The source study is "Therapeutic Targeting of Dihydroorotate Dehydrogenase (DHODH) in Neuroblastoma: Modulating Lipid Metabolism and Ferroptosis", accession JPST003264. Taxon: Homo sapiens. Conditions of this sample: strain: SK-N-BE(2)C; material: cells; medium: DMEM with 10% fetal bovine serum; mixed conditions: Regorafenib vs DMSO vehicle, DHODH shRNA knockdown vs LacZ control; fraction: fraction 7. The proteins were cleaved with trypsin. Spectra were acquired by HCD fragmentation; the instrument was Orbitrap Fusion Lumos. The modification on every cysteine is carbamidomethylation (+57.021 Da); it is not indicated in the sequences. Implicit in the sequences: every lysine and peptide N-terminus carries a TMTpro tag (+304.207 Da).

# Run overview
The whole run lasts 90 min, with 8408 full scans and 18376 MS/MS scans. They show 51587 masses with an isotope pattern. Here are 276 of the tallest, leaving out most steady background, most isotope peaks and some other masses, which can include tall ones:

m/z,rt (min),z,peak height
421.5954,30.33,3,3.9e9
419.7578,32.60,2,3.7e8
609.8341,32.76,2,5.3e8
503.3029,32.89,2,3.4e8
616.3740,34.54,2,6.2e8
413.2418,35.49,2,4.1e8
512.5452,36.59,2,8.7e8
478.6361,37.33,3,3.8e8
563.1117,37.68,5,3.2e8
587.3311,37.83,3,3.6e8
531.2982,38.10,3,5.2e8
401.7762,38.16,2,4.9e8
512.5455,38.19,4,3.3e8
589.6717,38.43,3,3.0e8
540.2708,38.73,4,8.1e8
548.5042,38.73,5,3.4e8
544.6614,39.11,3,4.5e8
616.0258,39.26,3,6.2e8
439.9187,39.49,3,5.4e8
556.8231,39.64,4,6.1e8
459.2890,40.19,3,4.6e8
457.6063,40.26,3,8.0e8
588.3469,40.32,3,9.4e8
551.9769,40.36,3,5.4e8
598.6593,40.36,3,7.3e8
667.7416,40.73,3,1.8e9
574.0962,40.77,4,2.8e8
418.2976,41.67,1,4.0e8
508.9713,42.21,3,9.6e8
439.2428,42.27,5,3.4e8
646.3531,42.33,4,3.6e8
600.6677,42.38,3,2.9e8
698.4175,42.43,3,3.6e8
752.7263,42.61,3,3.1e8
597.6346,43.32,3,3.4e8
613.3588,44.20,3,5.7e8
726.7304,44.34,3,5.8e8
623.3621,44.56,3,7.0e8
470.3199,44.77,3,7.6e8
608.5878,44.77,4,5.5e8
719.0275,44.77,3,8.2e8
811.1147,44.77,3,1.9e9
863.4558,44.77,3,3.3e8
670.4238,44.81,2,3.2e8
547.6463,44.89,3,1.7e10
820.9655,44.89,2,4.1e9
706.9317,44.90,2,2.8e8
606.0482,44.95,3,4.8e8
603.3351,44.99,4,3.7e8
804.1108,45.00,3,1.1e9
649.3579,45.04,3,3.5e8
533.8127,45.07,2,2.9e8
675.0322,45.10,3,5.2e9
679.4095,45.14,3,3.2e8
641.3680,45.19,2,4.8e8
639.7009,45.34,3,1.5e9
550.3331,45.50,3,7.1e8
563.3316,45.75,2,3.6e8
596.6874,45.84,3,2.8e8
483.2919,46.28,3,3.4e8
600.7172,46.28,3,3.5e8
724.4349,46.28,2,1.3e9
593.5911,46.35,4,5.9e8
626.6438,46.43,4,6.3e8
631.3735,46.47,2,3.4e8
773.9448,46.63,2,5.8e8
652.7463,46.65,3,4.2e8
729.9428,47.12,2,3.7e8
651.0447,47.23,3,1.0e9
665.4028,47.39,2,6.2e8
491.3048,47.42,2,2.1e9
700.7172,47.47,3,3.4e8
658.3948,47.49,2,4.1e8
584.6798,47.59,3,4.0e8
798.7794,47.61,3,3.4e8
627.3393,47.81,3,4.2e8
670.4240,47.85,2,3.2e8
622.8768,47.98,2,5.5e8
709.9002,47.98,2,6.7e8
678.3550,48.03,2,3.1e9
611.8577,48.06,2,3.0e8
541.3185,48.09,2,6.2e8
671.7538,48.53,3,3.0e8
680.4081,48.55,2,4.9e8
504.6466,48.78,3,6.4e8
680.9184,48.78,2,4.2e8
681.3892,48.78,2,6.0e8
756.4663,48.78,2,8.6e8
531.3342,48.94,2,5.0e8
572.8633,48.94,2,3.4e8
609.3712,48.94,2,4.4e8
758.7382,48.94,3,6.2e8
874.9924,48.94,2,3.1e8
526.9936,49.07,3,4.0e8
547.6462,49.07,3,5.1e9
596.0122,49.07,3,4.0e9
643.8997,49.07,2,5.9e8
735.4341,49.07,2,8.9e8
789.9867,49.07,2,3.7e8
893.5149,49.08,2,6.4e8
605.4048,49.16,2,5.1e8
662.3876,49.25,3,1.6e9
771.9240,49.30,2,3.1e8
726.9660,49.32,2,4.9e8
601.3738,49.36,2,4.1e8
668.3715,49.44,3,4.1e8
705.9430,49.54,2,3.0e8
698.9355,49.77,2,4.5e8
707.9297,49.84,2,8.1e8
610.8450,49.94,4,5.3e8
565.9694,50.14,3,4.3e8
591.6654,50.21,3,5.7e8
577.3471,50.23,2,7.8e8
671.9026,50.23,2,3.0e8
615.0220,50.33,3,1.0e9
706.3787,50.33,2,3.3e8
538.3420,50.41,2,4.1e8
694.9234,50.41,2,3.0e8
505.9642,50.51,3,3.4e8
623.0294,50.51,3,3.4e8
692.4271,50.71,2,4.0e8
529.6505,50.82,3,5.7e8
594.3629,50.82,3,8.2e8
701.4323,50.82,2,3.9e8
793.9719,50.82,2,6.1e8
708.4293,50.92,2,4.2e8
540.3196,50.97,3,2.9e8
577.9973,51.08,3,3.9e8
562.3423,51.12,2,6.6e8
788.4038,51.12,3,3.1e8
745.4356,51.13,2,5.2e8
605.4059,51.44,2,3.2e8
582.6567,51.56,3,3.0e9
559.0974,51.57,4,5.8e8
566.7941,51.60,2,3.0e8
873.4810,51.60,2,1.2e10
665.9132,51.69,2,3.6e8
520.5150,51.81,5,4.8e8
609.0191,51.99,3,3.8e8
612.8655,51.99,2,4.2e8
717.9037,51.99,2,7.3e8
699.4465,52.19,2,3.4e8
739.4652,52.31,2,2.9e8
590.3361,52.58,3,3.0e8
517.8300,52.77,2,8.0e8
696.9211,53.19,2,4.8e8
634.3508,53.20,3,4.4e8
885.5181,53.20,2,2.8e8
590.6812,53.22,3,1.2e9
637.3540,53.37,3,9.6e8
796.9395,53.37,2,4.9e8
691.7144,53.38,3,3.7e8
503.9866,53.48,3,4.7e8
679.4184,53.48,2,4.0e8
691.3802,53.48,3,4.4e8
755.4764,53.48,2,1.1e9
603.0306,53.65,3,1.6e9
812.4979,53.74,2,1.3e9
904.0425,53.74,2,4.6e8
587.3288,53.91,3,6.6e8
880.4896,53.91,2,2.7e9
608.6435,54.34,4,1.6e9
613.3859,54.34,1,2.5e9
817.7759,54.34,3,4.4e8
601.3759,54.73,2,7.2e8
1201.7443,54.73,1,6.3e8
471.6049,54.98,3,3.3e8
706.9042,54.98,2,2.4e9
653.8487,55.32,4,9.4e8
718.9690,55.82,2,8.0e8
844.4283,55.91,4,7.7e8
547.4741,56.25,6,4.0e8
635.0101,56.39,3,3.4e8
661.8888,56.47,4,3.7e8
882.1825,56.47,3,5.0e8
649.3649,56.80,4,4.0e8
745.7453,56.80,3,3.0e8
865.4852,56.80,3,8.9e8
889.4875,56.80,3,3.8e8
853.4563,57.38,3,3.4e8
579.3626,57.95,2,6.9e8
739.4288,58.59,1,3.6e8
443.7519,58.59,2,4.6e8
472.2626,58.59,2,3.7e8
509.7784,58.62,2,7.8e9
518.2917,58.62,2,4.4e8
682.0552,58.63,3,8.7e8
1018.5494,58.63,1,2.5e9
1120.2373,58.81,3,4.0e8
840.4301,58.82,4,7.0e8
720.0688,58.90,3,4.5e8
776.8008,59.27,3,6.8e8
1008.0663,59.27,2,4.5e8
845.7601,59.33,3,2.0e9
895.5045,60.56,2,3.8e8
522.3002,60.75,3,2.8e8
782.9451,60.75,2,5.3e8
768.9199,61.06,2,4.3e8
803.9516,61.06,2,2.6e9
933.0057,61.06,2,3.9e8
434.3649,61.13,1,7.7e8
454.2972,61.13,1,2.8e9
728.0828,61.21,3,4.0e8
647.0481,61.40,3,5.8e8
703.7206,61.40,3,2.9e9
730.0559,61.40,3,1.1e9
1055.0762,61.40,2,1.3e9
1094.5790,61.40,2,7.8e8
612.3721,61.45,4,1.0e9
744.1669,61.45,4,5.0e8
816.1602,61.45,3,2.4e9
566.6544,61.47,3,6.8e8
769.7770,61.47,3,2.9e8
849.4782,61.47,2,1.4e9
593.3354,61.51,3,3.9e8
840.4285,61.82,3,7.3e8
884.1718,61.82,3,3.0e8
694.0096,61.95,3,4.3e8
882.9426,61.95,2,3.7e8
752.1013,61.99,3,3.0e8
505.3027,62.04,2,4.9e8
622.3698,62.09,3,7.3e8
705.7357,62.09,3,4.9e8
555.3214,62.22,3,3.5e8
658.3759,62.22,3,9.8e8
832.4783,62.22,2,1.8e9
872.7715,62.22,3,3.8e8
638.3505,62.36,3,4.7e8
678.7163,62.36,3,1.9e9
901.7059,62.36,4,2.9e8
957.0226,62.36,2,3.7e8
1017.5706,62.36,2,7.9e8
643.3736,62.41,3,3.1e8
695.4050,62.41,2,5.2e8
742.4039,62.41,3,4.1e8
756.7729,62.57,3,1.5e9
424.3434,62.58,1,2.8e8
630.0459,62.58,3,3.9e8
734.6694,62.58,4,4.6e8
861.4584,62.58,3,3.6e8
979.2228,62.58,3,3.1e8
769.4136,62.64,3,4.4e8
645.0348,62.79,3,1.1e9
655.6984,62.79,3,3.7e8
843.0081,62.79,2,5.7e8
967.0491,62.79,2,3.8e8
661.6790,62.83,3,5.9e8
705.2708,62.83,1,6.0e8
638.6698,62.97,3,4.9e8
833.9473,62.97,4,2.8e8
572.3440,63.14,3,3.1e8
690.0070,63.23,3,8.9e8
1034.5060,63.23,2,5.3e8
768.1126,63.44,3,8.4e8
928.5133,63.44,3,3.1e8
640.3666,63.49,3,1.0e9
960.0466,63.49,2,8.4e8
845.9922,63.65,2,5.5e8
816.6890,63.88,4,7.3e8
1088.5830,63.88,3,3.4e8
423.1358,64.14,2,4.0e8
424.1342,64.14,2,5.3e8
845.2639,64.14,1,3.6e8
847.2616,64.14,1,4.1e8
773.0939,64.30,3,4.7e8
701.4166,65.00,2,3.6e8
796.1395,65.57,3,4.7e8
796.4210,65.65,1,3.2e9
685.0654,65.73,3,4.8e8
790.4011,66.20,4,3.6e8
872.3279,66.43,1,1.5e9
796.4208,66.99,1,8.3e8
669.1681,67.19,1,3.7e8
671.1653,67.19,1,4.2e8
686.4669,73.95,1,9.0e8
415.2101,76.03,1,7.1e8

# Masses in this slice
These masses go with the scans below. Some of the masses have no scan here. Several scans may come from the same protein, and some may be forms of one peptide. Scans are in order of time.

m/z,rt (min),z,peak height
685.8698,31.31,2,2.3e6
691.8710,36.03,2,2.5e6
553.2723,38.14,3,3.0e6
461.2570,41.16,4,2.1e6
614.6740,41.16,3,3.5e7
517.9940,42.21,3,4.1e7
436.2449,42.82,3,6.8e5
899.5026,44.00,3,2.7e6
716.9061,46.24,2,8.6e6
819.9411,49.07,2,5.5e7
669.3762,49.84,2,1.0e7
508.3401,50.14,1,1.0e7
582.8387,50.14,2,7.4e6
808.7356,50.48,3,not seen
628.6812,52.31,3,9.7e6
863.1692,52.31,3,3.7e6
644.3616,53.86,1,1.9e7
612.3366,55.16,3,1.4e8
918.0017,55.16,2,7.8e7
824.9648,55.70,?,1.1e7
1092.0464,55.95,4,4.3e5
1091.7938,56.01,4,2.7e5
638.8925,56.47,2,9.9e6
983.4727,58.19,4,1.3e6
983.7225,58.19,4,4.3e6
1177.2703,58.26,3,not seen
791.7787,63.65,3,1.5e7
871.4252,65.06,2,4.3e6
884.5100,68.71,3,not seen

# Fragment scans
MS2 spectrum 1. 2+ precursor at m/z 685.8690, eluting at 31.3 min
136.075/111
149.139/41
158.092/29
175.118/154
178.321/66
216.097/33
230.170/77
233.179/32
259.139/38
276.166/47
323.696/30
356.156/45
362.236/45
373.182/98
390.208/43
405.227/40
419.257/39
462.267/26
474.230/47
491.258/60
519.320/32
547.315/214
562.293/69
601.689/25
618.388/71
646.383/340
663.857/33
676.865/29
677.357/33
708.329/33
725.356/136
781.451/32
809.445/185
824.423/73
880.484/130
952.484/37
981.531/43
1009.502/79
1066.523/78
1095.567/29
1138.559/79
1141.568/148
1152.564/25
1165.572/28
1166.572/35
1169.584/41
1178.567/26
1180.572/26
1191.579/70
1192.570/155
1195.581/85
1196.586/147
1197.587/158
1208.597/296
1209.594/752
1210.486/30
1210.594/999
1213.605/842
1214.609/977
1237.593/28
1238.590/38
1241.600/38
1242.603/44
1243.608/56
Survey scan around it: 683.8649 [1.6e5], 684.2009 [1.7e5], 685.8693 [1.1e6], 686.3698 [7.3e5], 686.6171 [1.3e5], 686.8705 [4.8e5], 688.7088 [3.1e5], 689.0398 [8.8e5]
Assigned peaks:
y1: 175.118
y2: 276.166
y3: 390.208
y4: 491.258
y5: 562.293
y6: 725.356
y7: 824.423
y8: 952.484
y9: 1009.502
b1: 362.236
b2: 419.257
b3: 547.315
b4: 646.383
b5: 809.445
b6: 880.484
b7: 981.531
b8: 1095.567
y1-NH3: 158.092
y2-NH3: 259.139
y3-NH3: 373.182
y4-NH3: 474.230
y6-NH3: 708.329
a3: 519.320
a4: 618.388
a5: 781.451
prec-H2O++: 676.865
prec-NH3++: 677.357
immonium Y: 136.075
Ranking:
1) GGQVYATNTR (confidence 0.99)
From: Protein transport protein Sec24D (SEC24D, O94855)

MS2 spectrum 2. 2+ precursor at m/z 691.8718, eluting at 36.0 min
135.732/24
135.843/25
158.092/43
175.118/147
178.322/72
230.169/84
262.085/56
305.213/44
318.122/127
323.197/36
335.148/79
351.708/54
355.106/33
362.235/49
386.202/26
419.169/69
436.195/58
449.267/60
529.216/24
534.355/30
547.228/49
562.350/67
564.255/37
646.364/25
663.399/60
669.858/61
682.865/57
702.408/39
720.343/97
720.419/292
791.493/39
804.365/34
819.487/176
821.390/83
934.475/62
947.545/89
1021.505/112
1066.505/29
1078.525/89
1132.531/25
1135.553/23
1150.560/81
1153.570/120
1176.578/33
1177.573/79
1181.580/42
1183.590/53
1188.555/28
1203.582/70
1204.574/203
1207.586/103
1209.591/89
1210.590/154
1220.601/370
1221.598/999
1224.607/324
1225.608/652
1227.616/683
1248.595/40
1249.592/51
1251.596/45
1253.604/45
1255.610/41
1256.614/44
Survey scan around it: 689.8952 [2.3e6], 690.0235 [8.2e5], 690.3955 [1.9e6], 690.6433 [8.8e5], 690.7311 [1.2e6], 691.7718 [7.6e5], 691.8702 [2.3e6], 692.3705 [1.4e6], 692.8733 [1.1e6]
Assigned peaks:
y1: 175.118
y2: 335.148
y3: 436.195
y4: 564.255
y6: 720.343
y7: 821.390
y8: 934.475
y9: 1021.505
b1: 362.235
b2: 449.267
b3: 562.350
b4: 663.399
b5: 720.419
b6: 819.487
b7: 947.545
y1-NH3: 158.092
y2-NH3: 318.122
y3-NH3: 419.169
y4-NH3: 547.228
y7-NH3: 804.365
b5-H2O: 702.408
a3: 534.355
a6: 791.493
prec-H2O++: 682.865
internal-TGVQ: 386.202
tag ion: 305.213
Ranking:
1) GSLTGVQTCR (confidence 0.99)
From: Endosialin (CD248, Q9HCU0)

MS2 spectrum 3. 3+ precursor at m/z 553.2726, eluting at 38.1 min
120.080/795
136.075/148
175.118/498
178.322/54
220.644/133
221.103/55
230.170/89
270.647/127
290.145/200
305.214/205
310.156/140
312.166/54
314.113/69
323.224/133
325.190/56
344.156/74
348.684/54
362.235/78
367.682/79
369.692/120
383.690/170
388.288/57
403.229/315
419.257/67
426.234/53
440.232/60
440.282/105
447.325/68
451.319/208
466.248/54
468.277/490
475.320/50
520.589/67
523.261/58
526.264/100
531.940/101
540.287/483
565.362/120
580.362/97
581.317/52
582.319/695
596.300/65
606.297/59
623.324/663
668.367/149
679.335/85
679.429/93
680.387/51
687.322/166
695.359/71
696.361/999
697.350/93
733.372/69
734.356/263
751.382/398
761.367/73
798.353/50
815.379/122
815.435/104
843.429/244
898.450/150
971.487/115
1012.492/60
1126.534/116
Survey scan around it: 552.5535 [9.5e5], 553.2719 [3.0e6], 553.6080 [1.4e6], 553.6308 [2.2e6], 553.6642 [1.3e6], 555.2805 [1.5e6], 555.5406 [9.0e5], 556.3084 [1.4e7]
Assigned peaks:
y1: 175.118
y2: 290.145
y3: 403.229
y4: 540.287
y4++: 270.647
y5: 687.322
y6: 815.379
b1: 468.277
b2: 582.319
b3: 696.361
b4: 843.429
b5: 971.487
y4-NH3: 523.261
y5-CH4SO: 623.324
y6-CH4SO: 751.382
y6-NH3: 798.353
y7-CH4SO: 898.450
y8-CH4SO: 1012.492
y9-CH4SO: 1126.534
b3-NH3: 679.335
a1: 440.282
a3: 668.367
a4: 815.435
prec-CH4SO+++: 531.940
immonium F: 120.080
immonium Y: 136.075
tag ion: 305.214
Ranking:
1) YNNFQM(+15.99)HLDR (confidence 0.99)
From: Protein transport protein Sec24D (SEC24D, O94855)

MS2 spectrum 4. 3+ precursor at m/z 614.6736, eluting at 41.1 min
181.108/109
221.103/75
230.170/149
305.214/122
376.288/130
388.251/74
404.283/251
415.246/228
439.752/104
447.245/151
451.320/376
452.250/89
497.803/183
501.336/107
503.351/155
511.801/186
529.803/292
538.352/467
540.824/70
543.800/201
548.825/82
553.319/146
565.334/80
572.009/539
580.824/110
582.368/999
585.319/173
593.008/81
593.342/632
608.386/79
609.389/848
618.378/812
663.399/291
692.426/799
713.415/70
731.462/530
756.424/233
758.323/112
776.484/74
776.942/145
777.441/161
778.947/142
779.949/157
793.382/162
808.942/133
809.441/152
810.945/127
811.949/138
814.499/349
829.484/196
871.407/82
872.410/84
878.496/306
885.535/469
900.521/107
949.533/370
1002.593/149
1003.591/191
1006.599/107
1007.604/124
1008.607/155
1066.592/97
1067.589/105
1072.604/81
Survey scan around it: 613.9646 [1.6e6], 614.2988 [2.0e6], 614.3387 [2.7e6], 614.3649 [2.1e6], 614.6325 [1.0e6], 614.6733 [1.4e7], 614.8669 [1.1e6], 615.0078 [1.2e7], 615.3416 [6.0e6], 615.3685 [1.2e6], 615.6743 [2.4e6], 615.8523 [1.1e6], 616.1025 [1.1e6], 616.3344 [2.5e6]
Assigned peaks:
y1: 451.320
y2: 538.352
y3: 609.389
y4: 756.424
y5++: 447.245
b1: 404.283
b2: 503.351
b3: 618.378
b4: 731.462
b5: 878.496
b6: 949.533
b7++: 543.800
y4-CH4SO: 692.426
y5-CH4SO: 829.484
y5-CH4SO++: 415.246
y6-CH4SO: 900.521
b5-CH4SO: 814.499
b6-CH4SO: 885.535
a1: 376.288
prec-CH4SO+++: 593.342
tag ion: 305.214
Ranking:
1) VVDLM(+15.99)AHM(+15.99)ASK (confidence 0.99)
From: Glyceraldehyde-3-phosphate dehydrogenase (GAPDH, P04406)

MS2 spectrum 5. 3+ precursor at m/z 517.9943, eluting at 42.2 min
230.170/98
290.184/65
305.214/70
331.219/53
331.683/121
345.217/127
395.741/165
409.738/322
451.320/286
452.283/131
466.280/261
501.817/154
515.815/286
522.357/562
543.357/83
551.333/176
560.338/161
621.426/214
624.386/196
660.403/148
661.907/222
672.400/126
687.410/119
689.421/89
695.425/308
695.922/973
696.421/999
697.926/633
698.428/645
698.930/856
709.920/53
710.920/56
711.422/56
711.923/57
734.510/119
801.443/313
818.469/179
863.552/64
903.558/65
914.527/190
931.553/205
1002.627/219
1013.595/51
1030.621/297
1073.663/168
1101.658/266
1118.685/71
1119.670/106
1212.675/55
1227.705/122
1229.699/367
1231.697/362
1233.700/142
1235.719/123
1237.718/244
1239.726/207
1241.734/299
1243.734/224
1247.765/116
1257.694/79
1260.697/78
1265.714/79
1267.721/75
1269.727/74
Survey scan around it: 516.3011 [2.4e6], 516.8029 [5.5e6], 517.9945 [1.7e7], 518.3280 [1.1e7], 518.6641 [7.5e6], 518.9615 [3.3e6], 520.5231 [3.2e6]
Assigned peaks:
y1: 451.320
y2: 522.357
y3: 621.426
y4: 734.510
y5: 863.552
b3: 689.421
b3++: 345.217
b4: 818.469
b4++: 409.738
b5: 931.553
b5++: 466.280
b6: 1030.621
b6++: 515.815
b7: 1101.658
b7++: 551.333
b2-NH3: 543.357
b3-NH3: 672.400
b4-NH3: 801.443
b5-NH3: 914.527
b6-NH3: 1013.595
a5: 903.558
a6: 1002.627
a7: 1073.663
tag ion: 305.214
Ranking:
1) RVEELVAK (confidence 0.99)
From: Arginine and glutamate-rich protein 1 (ARGLU1, Q9NWB6)

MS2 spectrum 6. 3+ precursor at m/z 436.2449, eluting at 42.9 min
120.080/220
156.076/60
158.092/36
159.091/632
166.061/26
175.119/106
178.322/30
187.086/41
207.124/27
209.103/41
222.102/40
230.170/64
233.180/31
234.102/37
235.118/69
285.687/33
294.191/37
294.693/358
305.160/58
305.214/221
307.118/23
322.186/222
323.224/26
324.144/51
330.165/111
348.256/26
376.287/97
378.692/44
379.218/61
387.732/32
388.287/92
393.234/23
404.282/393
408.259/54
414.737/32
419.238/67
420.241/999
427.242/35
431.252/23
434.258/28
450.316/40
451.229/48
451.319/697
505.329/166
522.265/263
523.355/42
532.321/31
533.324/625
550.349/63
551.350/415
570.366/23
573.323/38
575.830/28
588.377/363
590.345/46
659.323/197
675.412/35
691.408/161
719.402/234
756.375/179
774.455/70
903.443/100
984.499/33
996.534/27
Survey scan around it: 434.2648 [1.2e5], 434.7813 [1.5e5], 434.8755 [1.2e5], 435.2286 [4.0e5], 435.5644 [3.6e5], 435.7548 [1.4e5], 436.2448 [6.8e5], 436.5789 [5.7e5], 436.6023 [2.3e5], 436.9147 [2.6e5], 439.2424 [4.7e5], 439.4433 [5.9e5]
Assigned peaks:
y1: 175.119
y2: 322.186
y3: 451.229
y4: 522.265
y5: 659.323
y5++: 330.165
y6: 756.375
y6++: 378.692
y7: 903.443
b1: 404.282
b2: 551.350
b4++: 393.234
y1-NH3: 158.092
y2-NH3: 305.160
a1: 376.287
a2: 523.355
immonium F: 120.080
tag ion: 305.214
Ranking:
1) VFPHAEFR (confidence 0.99)
From: ATPase family AAA domain-containing protein 2 (ATAD2, Q6PL18)

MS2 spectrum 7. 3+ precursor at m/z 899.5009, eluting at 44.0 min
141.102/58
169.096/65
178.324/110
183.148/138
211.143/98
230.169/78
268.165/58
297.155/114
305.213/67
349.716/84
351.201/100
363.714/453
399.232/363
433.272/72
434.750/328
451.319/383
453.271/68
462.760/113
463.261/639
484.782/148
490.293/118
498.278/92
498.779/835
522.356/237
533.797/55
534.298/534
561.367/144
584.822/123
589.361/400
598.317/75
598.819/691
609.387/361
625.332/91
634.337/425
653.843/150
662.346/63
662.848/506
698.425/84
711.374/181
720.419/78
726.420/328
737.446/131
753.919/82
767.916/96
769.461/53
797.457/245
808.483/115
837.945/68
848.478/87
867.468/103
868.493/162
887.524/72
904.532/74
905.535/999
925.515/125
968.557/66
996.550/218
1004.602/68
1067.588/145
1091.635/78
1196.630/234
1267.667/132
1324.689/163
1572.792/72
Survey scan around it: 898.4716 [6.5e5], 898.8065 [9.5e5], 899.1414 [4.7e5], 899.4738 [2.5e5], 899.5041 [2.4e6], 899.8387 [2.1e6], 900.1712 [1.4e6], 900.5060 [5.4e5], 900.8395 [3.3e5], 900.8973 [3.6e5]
Assigned peaks:
y1: 451.319
y2: 522.356
y3: 609.387
y4: 737.446
y5: 808.483
y6: 905.535
y6++: 453.271
y7: 1004.602
y8: 1091.635
b1: 433.272
b2: 490.293
b3: 589.361
b4: 726.420
b4++: 363.714
b5: 797.457
b5++: 399.232
b6: 868.493
b6++: 434.750
b7: 925.515
b7++: 463.261
b8: 996.550
b8++: 498.779
b9: 1067.588
b9++: 534.298
b10: 1196.630
b10++: 598.819
b11: 1267.667
b11++: 634.337
b12: 1324.689
b12++: 662.848
b13++: 711.374
b14++: 767.916
y4-NH3: 720.419
y6-H2O: 887.524
b11-H2O++: 625.332
b12-H2O++: 653.843
b16-H2O++: 837.945
a3: 561.367
a4: 698.425
a5: 769.461
a8: 968.557
internal-PA-CO: 141.102
internal-PA: 169.096
internal-PL-CO: 183.148
internal-PL: 211.143
internal-GPL: 268.165
internal-PAQ: 297.155
tag ion: 305.213
Ranking:
1) QGVHAAGAAEAGPLASVPAQSAK (confidence 0.99)
From: Zinc finger CCCH-type antiviral protein 1-like (ZC3HAV1L, Q96H79)

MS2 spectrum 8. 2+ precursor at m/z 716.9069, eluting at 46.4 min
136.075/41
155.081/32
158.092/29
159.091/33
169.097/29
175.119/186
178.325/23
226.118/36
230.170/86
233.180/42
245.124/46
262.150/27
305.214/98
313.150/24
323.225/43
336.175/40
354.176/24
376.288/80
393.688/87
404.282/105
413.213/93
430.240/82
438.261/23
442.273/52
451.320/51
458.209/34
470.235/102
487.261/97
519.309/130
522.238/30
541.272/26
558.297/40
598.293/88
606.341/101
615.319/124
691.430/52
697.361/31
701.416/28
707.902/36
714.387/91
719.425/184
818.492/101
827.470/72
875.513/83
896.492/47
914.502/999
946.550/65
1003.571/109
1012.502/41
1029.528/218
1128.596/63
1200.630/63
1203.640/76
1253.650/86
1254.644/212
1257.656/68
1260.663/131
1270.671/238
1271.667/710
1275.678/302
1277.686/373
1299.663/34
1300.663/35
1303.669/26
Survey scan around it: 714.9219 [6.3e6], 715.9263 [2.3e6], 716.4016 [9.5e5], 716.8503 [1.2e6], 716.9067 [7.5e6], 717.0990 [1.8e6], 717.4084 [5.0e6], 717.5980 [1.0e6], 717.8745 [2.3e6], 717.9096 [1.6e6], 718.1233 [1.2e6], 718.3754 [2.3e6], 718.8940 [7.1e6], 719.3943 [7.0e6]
Assigned peaks:
y1: 175.119
y2: 262.150
y4: 430.240
y5: 487.261
y6: 558.297
y7: 615.319
y8: 714.387
y9: 827.470
y10: 914.502
y11: 1029.528
b1: 404.282
b2: 519.309
b3: 606.341
b4: 719.425
b5: 818.492
b6: 875.513
b7: 946.550
b8: 1003.571
y1-NH3: 158.092
y2-NH3: 245.124
y4-NH3: 413.213
y5-NH3: 470.235
y6-NH3: 541.272
y7-NH3: 598.293
y8-NH3: 697.361
y10-H2O: 896.492
y11-NH3: 1012.502
b4-H2O: 701.416
a1: 376.288
a4: 691.430
prec-H2O++: 707.902
internal-GP: 155.081
internal-PA: 169.097
internal-AGP: 226.118
internal-GPAS: 313.150
tag ion: 305.214
Ranking:
1) VDSLVGAGPASR (confidence 0.99)
From: Endosialin (CD248, Q9HCU0)

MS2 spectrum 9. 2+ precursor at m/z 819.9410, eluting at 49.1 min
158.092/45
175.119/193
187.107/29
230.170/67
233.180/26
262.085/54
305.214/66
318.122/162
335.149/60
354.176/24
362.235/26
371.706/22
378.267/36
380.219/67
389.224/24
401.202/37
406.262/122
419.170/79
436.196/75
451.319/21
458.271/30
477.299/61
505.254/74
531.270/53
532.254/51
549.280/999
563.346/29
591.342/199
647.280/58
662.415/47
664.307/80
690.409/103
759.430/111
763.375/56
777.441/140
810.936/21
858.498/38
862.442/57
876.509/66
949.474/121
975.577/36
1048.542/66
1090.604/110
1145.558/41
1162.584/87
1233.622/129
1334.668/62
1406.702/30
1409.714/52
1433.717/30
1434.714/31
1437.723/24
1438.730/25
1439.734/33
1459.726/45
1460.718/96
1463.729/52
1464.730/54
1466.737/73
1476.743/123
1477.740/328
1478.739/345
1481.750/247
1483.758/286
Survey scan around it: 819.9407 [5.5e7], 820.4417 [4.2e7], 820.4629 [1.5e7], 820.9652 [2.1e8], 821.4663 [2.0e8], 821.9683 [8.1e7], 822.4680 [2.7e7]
Assigned peaks:
y1: 175.119
y2: 335.149
y3: 436.196
y4: 549.280
y5: 664.307
y6: 763.375
y7: 862.442
y8: 949.474
y9: 1048.542
y10: 1162.584
y11: 1233.622
b1: 406.262
b2: 477.299
b3: 591.342
b4: 690.409
b5: 777.441
b6: 876.509
b7: 975.577
b8: 1090.604
y1-NH3: 158.092
y2-NH3: 318.122
y3-NH3: 419.170
y4-H2O: 531.270
y4-NH3: 532.254
y5-NH3: 647.280
y10-NH3: 1145.558
b5-H2O: 759.430
b6-H2O: 858.498
a1: 378.267
a3: 563.346
a4: 662.415
prec-H2O++: 810.936
internal-VS: 187.107
internal-TC: 262.085
internal-SVVD: 401.202
tag ion: 305.214
Ranking:
1) TANVSVVDLTCR (confidence 0.99)
From: Glyceraldehyde-3-phosphate dehydrogenase (GAPDH, P04406)

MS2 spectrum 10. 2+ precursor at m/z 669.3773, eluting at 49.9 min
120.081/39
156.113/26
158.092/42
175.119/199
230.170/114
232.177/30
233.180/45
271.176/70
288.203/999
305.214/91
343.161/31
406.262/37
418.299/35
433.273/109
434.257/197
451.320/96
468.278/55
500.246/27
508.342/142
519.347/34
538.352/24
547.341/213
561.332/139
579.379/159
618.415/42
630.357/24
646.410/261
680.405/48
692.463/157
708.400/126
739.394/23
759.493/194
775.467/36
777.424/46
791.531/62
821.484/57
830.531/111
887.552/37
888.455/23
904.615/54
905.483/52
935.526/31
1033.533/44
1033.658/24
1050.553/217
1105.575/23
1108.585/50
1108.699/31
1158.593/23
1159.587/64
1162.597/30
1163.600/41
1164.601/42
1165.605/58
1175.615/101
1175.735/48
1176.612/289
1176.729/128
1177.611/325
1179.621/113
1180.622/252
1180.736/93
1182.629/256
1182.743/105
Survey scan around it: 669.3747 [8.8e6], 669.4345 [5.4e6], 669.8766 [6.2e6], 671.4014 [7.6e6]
Assigned peaks:
y1: 175.119
y2: 288.203
y5: 630.357
y6: 777.424
y7: 905.483
b1: 433.273
b2: 561.332
b3: 708.400
b4: 821.484
b5: 935.526
b6: 1050.553
y1-NH3: 158.092
y2-NH3: 271.176
y4-NH3: 500.246
y7-NH3: 888.455
b6-NH3: 1033.533
a3: 680.405
internal-LND: 343.161
immonium F: 120.081
tag ion: 305.214
Ranking:
1) QQFLNDLR (confidence 0.99)
From: Protein transport protein Sec24D (SEC24D, O94855)

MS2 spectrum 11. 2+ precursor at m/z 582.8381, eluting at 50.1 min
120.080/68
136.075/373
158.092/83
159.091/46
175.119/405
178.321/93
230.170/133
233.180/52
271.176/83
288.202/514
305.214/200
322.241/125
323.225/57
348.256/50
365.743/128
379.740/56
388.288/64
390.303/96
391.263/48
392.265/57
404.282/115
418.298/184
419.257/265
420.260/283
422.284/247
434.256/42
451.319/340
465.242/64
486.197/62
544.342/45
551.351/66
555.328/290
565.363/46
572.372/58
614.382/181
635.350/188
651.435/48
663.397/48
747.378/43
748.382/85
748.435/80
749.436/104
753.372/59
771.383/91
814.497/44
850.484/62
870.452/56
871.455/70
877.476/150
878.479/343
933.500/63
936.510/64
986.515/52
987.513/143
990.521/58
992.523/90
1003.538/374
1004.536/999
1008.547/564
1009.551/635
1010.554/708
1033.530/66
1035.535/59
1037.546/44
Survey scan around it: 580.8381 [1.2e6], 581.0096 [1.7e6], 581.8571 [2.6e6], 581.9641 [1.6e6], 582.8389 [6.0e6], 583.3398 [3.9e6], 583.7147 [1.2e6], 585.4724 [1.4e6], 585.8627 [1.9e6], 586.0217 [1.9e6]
Assigned peaks:
y1: 175.119
y2: 288.202
y6: 747.378
b1: 418.298
b3: 635.350
b4: 748.435
b5: 877.476
y1-NH3: 158.092
y2-NH3: 271.176
a1: 390.303
tag ion: 305.214
Ranking:
1) LGCLEIR (confidence 0.90)
2) LGCLELR (confidence 0.05)
The I/L forms fit the peaks equally well.
From: Focal adhesion kinase 1 (PTK2, Q05397) (or a close relative)

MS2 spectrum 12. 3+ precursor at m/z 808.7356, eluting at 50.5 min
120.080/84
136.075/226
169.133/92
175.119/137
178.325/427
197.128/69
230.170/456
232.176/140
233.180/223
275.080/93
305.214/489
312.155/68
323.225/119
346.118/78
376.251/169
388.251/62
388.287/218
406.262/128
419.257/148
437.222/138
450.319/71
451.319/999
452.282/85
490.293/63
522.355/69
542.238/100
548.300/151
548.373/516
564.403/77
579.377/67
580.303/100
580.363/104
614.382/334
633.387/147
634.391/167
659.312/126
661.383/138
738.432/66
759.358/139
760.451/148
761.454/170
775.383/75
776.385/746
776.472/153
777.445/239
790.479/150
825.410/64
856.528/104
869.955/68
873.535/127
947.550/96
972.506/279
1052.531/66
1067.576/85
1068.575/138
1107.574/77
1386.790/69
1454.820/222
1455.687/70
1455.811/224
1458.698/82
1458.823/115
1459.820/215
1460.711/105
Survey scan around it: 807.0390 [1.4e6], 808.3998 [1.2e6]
Assigned peaks:
y1: 451.319
y2: 614.382
y3: 777.445
y5: 947.550
y6: 1107.574
b1: 419.257
b2: 490.293
b5: 776.385
b7: 972.506
b5-NH3: 759.358
internal-DPV: 312.155
internal-CNA: 346.118
internal-PVCNA: 542.238
immonium Y: 136.075
tag ion: 305.214
Ranking:
1) NANGDPVCNACGLYYK (confidence 0.99)
From: Endothelial transcription factor GATA-2 (GATA2, P23769) (or a close relative)

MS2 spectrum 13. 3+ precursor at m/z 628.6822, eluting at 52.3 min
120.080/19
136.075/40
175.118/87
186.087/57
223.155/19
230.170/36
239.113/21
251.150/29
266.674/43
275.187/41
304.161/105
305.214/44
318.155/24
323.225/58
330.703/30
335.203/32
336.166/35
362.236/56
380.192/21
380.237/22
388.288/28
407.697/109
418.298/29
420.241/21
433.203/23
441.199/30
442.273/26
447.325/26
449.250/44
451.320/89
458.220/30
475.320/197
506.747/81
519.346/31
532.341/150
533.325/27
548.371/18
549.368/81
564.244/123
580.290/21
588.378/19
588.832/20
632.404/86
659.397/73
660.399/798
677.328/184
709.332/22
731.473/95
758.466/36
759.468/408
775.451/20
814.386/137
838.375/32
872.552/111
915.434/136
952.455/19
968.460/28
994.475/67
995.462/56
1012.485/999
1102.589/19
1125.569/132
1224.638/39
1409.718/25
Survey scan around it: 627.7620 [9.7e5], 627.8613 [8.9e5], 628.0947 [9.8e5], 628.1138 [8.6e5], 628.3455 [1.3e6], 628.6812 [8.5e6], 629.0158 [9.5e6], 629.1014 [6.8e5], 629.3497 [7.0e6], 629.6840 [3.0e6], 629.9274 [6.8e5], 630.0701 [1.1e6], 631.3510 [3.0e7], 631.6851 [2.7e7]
Assigned peaks:
y1: 175.118
y2: 304.161
y3: 433.203
y4: 564.244
y5: 677.328
y6: 814.386
y6++: 407.697
y7: 915.434
y7++: 458.220
y8: 1012.485
y8++: 506.747
y9: 1125.569
y10: 1224.638
y12: 1409.718
b1: 362.236
b2: 475.320
b3: 532.341
b4: 660.399
b5: 759.468
b6: 872.552
y8-H2O: 994.475
y8-NH3: 995.462
a2: 447.325
a4: 632.404
a5: 731.473
internal-GQ: 186.087
internal-HL-CO: 223.155
internal-TH: 239.113
internal-HL: 251.150
internal-PTH-H2O: 318.155
internal-PTH: 336.166
internal-LPTH: 449.250
internal-PTHLM: 580.290
internal-PTHLME: 709.332
tag ion: 305.214
Ranking:
1) GIGQVLPTHLMEER (confidence 0.99)
From: Focal adhesion kinase 1 (PTK2, Q05397)

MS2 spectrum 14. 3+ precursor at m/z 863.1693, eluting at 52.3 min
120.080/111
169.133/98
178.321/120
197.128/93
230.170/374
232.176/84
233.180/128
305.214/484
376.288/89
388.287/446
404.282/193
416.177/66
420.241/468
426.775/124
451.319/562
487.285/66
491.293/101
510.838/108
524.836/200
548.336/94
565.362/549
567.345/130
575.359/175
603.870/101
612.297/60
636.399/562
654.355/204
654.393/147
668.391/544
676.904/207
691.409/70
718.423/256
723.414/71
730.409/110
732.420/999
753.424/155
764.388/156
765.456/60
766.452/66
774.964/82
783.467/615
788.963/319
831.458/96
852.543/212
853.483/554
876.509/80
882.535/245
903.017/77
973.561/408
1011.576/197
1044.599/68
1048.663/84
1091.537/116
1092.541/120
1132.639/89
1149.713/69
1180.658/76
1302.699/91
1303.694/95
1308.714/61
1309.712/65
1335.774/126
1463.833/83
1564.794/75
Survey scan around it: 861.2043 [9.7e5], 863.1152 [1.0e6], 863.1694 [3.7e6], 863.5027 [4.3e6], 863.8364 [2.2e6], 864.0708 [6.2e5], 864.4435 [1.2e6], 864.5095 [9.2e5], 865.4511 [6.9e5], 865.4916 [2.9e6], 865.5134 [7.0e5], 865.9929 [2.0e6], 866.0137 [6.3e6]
Assigned peaks:
y1: 451.319
y2: 565.362
y3: 636.399
y4: 783.467
y5: 882.535
y6: 1011.576
b1: 420.241
b2: 852.543
b2++: 426.775
b4: 1048.663
b4++: 524.836
b5: 1149.713
b5++: 575.359
b6++: 603.870
b7: 1335.774
b7++: 668.391
b8: 1463.833
b8++: 732.420
b9++: 788.963
b10++: 853.483
b11++: 903.017
y2-NH3: 548.336
y4-H2O: 765.456
b8-H2O++: 723.414
internal-PV-CO: 169.133
internal-PV: 197.128
internal-TGEQ: 416.177
internal-PVTGEQ: 612.297
immonium F: 120.080
tag ion: 305.214
Ranking:
1) DKPVTGEQIEVFANK (confidence 0.99)
From: THO complex subunit 1 (THOC1, Q96FV9)

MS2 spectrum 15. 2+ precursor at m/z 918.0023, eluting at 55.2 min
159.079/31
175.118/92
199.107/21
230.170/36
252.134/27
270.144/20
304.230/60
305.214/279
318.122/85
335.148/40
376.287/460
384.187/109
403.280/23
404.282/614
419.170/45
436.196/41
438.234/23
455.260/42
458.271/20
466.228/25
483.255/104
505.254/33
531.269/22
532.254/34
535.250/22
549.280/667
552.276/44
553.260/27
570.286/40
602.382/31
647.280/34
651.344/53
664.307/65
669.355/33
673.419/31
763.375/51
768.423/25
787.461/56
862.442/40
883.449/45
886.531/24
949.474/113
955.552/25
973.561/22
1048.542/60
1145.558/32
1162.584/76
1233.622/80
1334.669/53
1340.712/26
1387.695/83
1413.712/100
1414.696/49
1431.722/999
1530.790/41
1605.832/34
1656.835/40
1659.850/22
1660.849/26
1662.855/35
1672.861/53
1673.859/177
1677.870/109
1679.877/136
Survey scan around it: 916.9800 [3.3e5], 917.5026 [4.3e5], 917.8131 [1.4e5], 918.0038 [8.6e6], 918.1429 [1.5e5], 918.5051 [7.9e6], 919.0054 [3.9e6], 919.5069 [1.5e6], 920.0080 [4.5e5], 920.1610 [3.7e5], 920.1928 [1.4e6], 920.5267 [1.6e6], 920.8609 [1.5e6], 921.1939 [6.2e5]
Compared with scan 9, this peptide measures about 196.12 Da heavier. Recurring here: scan 9's y4, y5, y6, y7, y8, y9, y10 and y11. Shifted by that mass: scan 9's b1 to 602.382 (b3 here), b2 to 673.419 (b4 here), b3 to 787.461 (b5 here), b4 to 886.531 (b6 here), b5 to 973.561 (b7 here).
Assigned peaks:
y1: 175.118
y2: 335.148
y3: 436.196
y4: 549.280
y5: 664.307
y6: 763.375
y7: 862.442
y8: 949.474
y9: 1048.542
y10: 1162.584
y11: 1233.622
y12: 1334.669
y13: 1431.722
b1: 404.282
b3: 602.382
b4: 673.419
b5: 787.461
b6: 886.531
b7: 973.561
y2-NH3: 318.122
y3-NH3: 419.170
y4-H2O: 531.269
y4-NH3: 532.254
y5-NH3: 647.280
y10-NH3: 1145.558
y13-H2O: 1413.712
y13-NH3: 1414.696
b7-H2O: 955.552
a1: 376.287
internal-PT: 199.107
internal-PTA-H2O: 252.134
internal-PTA: 270.144
internal-PTAN: 384.187
internal-PTANV: 483.255
internal-PTANVS: 570.286
tag ion: 305.214
Ranking:
1) VPTANVSVVDLTCR (confidence 0.99)
From: Glyceraldehyde-3-phosphate dehydrogenase (GAPDH, P04406)

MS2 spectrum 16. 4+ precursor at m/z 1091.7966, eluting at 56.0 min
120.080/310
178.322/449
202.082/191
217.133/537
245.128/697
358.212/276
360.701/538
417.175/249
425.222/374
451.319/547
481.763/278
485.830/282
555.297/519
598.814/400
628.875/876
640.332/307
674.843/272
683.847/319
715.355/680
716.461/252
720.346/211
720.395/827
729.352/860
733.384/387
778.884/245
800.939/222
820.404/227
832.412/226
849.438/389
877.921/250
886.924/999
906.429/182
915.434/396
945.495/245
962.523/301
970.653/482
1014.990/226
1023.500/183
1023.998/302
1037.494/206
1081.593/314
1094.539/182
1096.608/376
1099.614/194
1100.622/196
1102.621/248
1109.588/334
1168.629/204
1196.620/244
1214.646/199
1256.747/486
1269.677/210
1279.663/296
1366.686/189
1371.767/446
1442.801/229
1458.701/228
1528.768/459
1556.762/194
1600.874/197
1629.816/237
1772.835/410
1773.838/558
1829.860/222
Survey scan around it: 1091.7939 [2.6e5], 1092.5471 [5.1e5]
Assigned peaks:
y1: 451.319
y3: 970.653
y3++: 485.830
y6: 1256.747
y6++: 628.875
b4: 720.395
b4++: 360.701
b5: 849.438
b5++: 425.222
b6: 962.523
b6++: 481.763
b7: 1109.588
b7++: 555.297
b8: 1196.620
b8++: 598.814
b10++: 729.352
b11: 1556.762
b11++: 778.884
b13: 1772.835
b13++: 886.924
b14: 1829.860
b14++: 915.434
b16++: 1037.494
b5-NH3: 832.412
b6-NH3: 945.495
b9-H2O: 1279.663
b9-H2O++: 640.332
b10-H2O++: 720.346
b12-H2O++: 820.404
b13-H2O++: 877.921
b14-H2O++: 906.429
a7: 1081.593
a8: 1168.629
a11: 1528.768
internal-SN: 202.082
internal-PF-CO: 217.133
internal-PF: 245.128
internal-PFI: 358.212
internal-N(+0.98)GPF: 417.175
immonium F: 120.080
b13 iso1: 1773.838
Ranking:
1) RGSDELFSTCVTN(+0.98)GPFIMSSNSASAANGNDSKK via the M+1 peak (confidence 0.80)
2) RGSDELFSTCVTNGPFIMSSNSASAAN(+0.98)GNDSKK via the M+1 peak (confidence 0.10)
From: Polypyrimidine tract-binding protein 1 (PTBP1, P26599)

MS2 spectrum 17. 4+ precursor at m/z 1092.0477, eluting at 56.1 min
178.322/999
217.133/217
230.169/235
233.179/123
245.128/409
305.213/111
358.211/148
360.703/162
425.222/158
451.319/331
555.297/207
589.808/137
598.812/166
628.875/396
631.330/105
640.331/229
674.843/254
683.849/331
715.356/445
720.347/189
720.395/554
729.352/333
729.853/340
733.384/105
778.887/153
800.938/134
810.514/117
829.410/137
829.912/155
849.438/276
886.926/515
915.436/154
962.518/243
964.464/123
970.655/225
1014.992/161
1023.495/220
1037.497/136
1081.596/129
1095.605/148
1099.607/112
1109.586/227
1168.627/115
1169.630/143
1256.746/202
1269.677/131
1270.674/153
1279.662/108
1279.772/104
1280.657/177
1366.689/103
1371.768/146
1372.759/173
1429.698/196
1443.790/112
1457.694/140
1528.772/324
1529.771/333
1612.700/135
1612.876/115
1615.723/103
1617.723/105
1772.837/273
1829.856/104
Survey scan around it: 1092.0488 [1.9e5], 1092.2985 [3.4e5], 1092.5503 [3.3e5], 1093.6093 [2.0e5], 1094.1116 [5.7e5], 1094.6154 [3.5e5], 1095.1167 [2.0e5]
Assigned peaks:
y1: 451.319
y3: 970.655
y6: 1256.746
y6++: 628.875
b4: 720.395
b4++: 360.703
b5: 849.438
b5++: 425.222
b6: 962.518
b7: 1109.586
b7++: 555.297
b8++: 598.812
b10: 1457.694
b10++: 729.352
b11++: 778.887
b12++: 829.410
b13: 1772.837
b13++: 886.926
b14: 1829.856
b14++: 915.436
b16++: 1037.497
b8-H2O++: 589.808
b9-H2O: 1279.662
b9-H2O++: 640.331
b10-H2O++: 720.347
a7: 1081.596
a10: 1429.698
internal-PF-CO: 217.133
internal-PF: 245.128
internal-PFI: 358.211
tag ion: 305.213
b10++ iso1: 729.853
b12++ iso1: 829.912
b9-H2O iso1: 1280.657
Ranking:
1) RGSDELFSTCVTN(+0.98)GPFIMSSNSASAANGNDSKK via the M+2 peak (confidence 0.90)
From: Polypyrimidine tract-binding protein 1 (PTBP1, P26599)

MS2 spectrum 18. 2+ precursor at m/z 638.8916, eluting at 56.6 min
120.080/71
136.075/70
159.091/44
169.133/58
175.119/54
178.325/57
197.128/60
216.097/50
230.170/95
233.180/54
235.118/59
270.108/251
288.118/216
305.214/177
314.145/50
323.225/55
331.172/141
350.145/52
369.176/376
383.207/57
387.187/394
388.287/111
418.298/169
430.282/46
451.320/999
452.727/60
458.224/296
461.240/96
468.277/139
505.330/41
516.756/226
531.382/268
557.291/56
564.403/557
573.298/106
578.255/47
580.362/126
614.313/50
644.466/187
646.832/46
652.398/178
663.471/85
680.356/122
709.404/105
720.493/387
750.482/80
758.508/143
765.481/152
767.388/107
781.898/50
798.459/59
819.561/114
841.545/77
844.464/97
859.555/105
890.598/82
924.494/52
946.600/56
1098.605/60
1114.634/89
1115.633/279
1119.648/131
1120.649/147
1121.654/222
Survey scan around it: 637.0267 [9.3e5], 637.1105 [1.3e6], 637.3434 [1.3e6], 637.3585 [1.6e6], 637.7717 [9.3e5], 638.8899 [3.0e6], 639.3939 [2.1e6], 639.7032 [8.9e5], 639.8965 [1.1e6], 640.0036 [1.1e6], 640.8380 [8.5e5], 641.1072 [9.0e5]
Assigned peaks: none made
Ranking: no reliable match

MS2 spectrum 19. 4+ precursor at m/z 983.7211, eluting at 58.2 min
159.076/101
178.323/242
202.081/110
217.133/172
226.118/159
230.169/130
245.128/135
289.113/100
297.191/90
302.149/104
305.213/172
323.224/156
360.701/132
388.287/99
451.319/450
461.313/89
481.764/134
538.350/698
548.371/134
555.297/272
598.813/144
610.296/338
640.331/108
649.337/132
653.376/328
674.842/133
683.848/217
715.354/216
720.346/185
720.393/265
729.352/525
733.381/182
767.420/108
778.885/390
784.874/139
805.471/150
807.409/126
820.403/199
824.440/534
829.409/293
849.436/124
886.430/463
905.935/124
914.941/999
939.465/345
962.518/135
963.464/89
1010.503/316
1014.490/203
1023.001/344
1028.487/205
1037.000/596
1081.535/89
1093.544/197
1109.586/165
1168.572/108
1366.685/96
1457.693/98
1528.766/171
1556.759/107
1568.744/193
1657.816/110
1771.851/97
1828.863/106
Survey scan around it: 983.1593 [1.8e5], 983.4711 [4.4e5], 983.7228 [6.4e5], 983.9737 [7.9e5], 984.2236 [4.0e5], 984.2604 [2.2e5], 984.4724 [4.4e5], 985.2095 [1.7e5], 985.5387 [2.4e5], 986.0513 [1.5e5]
Assigned peaks:
y1: 451.319
y2: 538.350
y3: 653.376
y4: 767.420
y5: 824.440
y6: 939.465
y7: 1010.503
y8: 1081.535
y9: 1168.572
b1: 461.313
b4: 720.393
b4++: 360.701
b5: 849.436
b6: 962.518
b6++: 481.764
b7: 1109.586
b7++: 555.297
b8++: 598.813
b9++: 649.337
b10: 1457.693
b10++: 729.352
b11: 1556.759
b11++: 778.885
b12: 1657.816
b12++: 829.409
b13: 1771.851
b13++: 886.430
b14: 1828.863
b14++: 914.941
b15++: 963.464
b16++: 1037.000
b17++: 1093.544
y5-NH3: 807.409
b9-H2O++: 640.331
b10-H2O++: 720.346
b12-H2O++: 820.403
b14-H2O++: 905.935
b16-NH3++: 1028.487
a11: 1528.766
internal-SA: 159.076
internal-SN: 202.081
internal-PF-CO: 217.133
internal-PF: 245.128
internal-SSN: 289.113
internal-GPF: 302.149
tag ion: 305.213
Ranking:
1) RGSDELFSTCVTNGPFIMSSNSASAAN(+0.98)GNDSK via the M+1 peak (confidence 0.90)
From: Polypyrimidine tract-binding protein 1 (PTBP1, P26599)

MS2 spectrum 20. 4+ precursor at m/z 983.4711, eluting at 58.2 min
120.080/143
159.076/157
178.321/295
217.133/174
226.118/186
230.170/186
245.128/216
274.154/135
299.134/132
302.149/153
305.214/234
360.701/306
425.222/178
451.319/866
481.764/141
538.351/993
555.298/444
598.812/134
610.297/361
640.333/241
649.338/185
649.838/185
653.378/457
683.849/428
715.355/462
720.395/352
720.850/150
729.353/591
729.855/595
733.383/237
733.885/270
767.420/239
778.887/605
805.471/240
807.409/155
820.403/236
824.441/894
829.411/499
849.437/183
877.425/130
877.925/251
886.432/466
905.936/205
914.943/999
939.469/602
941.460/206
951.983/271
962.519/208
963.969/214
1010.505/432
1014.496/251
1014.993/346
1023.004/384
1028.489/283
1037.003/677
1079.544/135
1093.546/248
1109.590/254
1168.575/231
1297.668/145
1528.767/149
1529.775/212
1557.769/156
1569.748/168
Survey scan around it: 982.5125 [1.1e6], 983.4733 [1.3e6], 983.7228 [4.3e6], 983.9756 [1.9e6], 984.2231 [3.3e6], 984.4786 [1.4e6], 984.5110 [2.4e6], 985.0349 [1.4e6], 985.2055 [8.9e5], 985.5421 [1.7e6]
Assigned peaks:
y1: 451.319
y2: 538.351
y3: 653.378
y4: 767.420
y5: 824.441
y6: 939.469
y7: 1010.505
y9: 1168.575
y12++: 720.850
b4: 720.395
b4++: 360.701
b5: 849.437
b5++: 425.222
b6: 962.519
b6++: 481.764
b7: 1109.590
b7++: 555.298
b8++: 598.812
b9: 1297.668
b9++: 649.338
b10++: 729.353
b11++: 778.887
b12++: 829.411
b13++: 886.432
b14++: 914.943
b16++: 1037.003
b17++: 1093.546
y5-NH3: 807.409
b9-H2O++: 640.333
b12-H2O++: 820.403
b13-H2O++: 877.425
b13-NH3++: 877.925
b14-H2O++: 905.936
b16-NH3++: 1028.489
internal-SA: 159.076
internal-PF-CO: 217.133
internal-PF: 245.128
internal-GPF: 302.149
immonium F: 120.080
tag ion: 305.214
b9++ iso1: 649.838
b10++ iso1: 729.855
Ranking:
1) RGSDELFSTCVTNGPFIMSSNSASAAN(+0.98)GNDSK (confidence 0.99)
From: Polypyrimidine tract-binding protein 1 (PTBP1, P26599)

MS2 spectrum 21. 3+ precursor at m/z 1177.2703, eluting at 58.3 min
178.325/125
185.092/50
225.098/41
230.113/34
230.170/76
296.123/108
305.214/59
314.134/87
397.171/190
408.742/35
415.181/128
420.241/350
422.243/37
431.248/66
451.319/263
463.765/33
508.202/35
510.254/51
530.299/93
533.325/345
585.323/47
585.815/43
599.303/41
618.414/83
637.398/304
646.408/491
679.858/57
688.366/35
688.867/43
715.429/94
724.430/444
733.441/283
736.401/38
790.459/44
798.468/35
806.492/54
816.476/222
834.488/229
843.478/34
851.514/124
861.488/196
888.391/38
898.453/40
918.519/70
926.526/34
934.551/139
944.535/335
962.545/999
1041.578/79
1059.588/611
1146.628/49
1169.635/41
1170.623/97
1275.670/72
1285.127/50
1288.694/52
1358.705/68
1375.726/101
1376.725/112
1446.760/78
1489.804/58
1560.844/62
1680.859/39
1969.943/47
Assigned peaks:
y1: 451.319
y2: 637.398
y3: 724.430
y4: 861.488
y4++: 431.248
y6++: 530.299
y8: 1288.694
y9: 1375.726
y9++: 688.366
y10: 1446.760
y12: 1680.859
y13++: 898.453
y15: 1969.943
b1: 420.241
b2: 533.325
b3: 646.408
b4: 733.441
b5: 834.488
b6: 962.545
b8: 1146.628
b9: 1275.670
b10: 1376.725
b11: 1489.804
b12: 1560.844
y4-H2O: 843.478
y4-H2O++: 422.243
y7-H2O: 1169.635
y7-NH3: 1170.623
y7-H2O++: 585.323
y7-NH3++: 585.815
y9-NH3++: 679.858
b4-H2O: 715.429
b5-H2O: 816.476
b6-H2O: 944.535
b10-H2O: 1358.705
a3: 618.414
a5: 806.492
a6: 934.551
internal-PS: 185.092
internal-HS: 225.098
internal-TQ: 230.113
internal-PSE-H2O: 296.123
internal-PSE: 314.134
internal-PSET: 415.181
internal-PSETLA: 599.303
tag ion: 305.214
y9++ iso1: 688.867
Ranking:
1) DLLSTQPSETLASSDSFASTQPTHSWK (confidence 0.98)
From: Survival of motor neuron-related-splicing factor 30 (SMNDC1, O75940)

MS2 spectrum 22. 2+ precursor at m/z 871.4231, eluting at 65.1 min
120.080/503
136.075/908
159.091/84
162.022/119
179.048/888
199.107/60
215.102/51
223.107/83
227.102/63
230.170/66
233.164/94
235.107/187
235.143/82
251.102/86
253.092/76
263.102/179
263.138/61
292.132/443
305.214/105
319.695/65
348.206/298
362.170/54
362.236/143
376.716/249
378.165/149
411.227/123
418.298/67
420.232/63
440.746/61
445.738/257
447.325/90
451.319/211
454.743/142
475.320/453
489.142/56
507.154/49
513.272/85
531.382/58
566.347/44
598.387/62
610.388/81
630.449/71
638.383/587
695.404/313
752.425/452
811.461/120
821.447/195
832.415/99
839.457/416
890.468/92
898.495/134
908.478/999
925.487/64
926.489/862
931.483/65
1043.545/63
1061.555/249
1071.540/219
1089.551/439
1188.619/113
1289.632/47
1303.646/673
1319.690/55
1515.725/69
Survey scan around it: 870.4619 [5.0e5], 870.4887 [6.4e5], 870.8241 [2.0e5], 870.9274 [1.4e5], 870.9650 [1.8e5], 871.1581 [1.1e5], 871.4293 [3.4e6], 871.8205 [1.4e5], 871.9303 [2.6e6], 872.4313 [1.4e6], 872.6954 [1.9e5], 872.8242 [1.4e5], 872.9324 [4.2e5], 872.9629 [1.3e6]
Assigned peaks:
y1: 179.048
y2: 292.132
b1: 362.236
b2: 475.320
b3: 638.383
b4: 695.404
b5: 752.425
b6: 839.457
b7: 926.489
b8: 1089.551
b9: 1188.619
b10: 1303.646
b6-H2O: 821.447
b7-H2O: 908.478
b8-H2O: 1071.540
a2: 447.325
a3: 610.388
a6: 811.461
a7: 898.495
a8: 1061.555
internal-VD: 215.102
internal-SY-CO: 223.107
internal-DF-CO: 235.107
internal-YV-CO: 235.143
internal-SY: 251.102
internal-DF: 263.102
internal-YV: 263.138
internal-VDF: 362.170
internal-YVD: 378.165
immonium F: 120.080
immonium Y: 136.075
tag ion: 305.214
Ranking:
1) GLYGGSSYVDFLC (confidence 0.99)
From: Protein transport protein Sec24D (SEC24D, O94855)

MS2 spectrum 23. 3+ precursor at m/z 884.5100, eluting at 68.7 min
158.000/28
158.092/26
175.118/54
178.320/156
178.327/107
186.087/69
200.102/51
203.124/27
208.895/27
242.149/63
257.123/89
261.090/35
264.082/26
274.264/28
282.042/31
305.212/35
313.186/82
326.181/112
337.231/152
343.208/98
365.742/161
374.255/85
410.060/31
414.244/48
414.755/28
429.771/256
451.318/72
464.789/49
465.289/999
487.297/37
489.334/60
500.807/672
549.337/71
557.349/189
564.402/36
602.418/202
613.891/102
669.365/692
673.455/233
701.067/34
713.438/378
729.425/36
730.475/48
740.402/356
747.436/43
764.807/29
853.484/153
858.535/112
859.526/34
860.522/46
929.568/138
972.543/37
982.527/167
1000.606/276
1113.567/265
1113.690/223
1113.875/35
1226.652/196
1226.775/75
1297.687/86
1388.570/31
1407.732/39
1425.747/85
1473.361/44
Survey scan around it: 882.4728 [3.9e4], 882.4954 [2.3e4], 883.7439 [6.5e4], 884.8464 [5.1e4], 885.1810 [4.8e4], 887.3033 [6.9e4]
Assigned peaks:
y1: 175.118
y3: 343.208
y4: 414.244
y7: 669.365
y8: 740.402
y9: 853.484
y10: 982.527
y11: 1113.567
y12: 1226.652
y13: 1297.687
y14: 1425.747
b2: 489.334
b3: 602.418
b4: 673.455
b5: 730.475
b6: 858.535
b7: 929.568
b8: 1000.606
b9: 1113.690
b10: 1226.775
y1-NH3: 158.092
y3-NH3: 326.181
y14-H2O: 1407.732
internal-GQ: 186.087
internal-QA: 200.102
internal-LQ: 242.149
internal-AGQ: 257.123
internal-ME: 261.090
internal-LQA: 313.186
tag ion: 305.212
Ranking:
1) ALLAGQAALLQALMELAPASAPAR (confidence 0.99)
From: Protein HGH1 homolog (HGH1, Q9BTY7)

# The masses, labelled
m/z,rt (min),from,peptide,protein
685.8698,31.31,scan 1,GGQVYATNTR,SEC24D
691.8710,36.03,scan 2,GSLTGVQTCR,CD248
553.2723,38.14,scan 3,YNNFQM(+15.99)HLDR,SEC24D
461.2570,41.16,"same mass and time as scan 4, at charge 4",VVDLM(+15.99)AHM(+15.99)ASK,GAPDH
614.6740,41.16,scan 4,VVDLM(+15.99)AHM(+15.99)ASK,GAPDH
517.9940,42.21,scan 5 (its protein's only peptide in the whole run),RVEELVAK,ARGLU1 (rests on one peptide)
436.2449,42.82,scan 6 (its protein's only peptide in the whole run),VFPHAEFR,ATAD2 (rests on one peptide)
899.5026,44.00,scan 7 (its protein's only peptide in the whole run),QGVHAAGAAEAGPLASVPAQSAK,ZC3HAV1L (rests on one peptide)
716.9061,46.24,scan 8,VDSLVGAGPASR,CD248
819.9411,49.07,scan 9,TANVSVVDLTCR,GAPDH
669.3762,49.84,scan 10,QQFLNDLR,SEC24D
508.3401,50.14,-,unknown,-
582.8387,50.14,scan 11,LGCLEIR,PTK2 (or a close relative)
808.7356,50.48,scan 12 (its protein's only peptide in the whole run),NANGDPVCNACGLYYK,GATA2 (or a close relative) (rests on one peptide)
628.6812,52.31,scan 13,GIGQVLPTHLMEER,PTK2
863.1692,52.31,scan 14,DKPVTGEQIEVFANK,THOC1
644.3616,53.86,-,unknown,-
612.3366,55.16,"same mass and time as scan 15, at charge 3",VPTANVSVVDLTCR,GAPDH
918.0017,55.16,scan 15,VPTANVSVVDLTCR,GAPDH
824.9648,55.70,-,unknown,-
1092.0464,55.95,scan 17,RGSDELFSTCVTN(+0.98)GPFIMSSNSASAANGNDSKK via the M+2 peak,PTBP1
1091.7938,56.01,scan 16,RGSDELFSTCVTN(+0.98)GPFIMSSNSASAANGNDSKK via the M+1 peak (uncertain),PTBP1
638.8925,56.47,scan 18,unknown,-
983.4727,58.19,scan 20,RGSDELFSTCVTNGPFIMSSNSASAAN(+0.98)GNDSK,PTBP1
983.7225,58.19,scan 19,RGSDELFSTCVTNGPFIMSSNSASAAN(+0.98)GNDSK via the M+1 peak,PTBP1
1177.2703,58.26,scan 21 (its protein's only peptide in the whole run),DLLSTQPSETLASSDSFASTQPTHSWK,SMNDC1 (rests on one peptide)
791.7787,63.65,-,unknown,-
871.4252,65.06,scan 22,GLYGGSSYVDFLC,SEC24D
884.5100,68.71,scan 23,ALLAGQAALLQALMELAPASAPAR,HGH1

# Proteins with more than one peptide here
- Scans 1, 3, 10 and 22: 4 peptides of Protein transport protein Sec24D (SEC24D, O94855). These scans cover residues 279-288, 661-678 and 1009-1021 of its 1032 residues.
- Scans 2 and 8: 2 peptides of Endosialin (CD248, Q9HCU0). These scans cover residues 70-81 and 745-754 of its 757 residues.
- Scans 4, 9 and 15: 3 peptides of Glyceraldehyde-3-phosphate dehydrogenase (GAPDH, P04406). These scans cover residues 235-248 and 324-334 of its 335 residues.
- Scans 11 and 13: 2 peptides of Focal adhesion kinase 1 (PTK2, Q05397). These scans cover residues 171-177 and 798-811 of its 1052 residues. 1 of the peptides could also come from a close relative.
- Scans 16, 17, 19 and 20: 2 peptides of Polypyrimidine tract-binding protein 1 (PTBP1, P26599). These scans cover residues 14-46 of its 557 residues.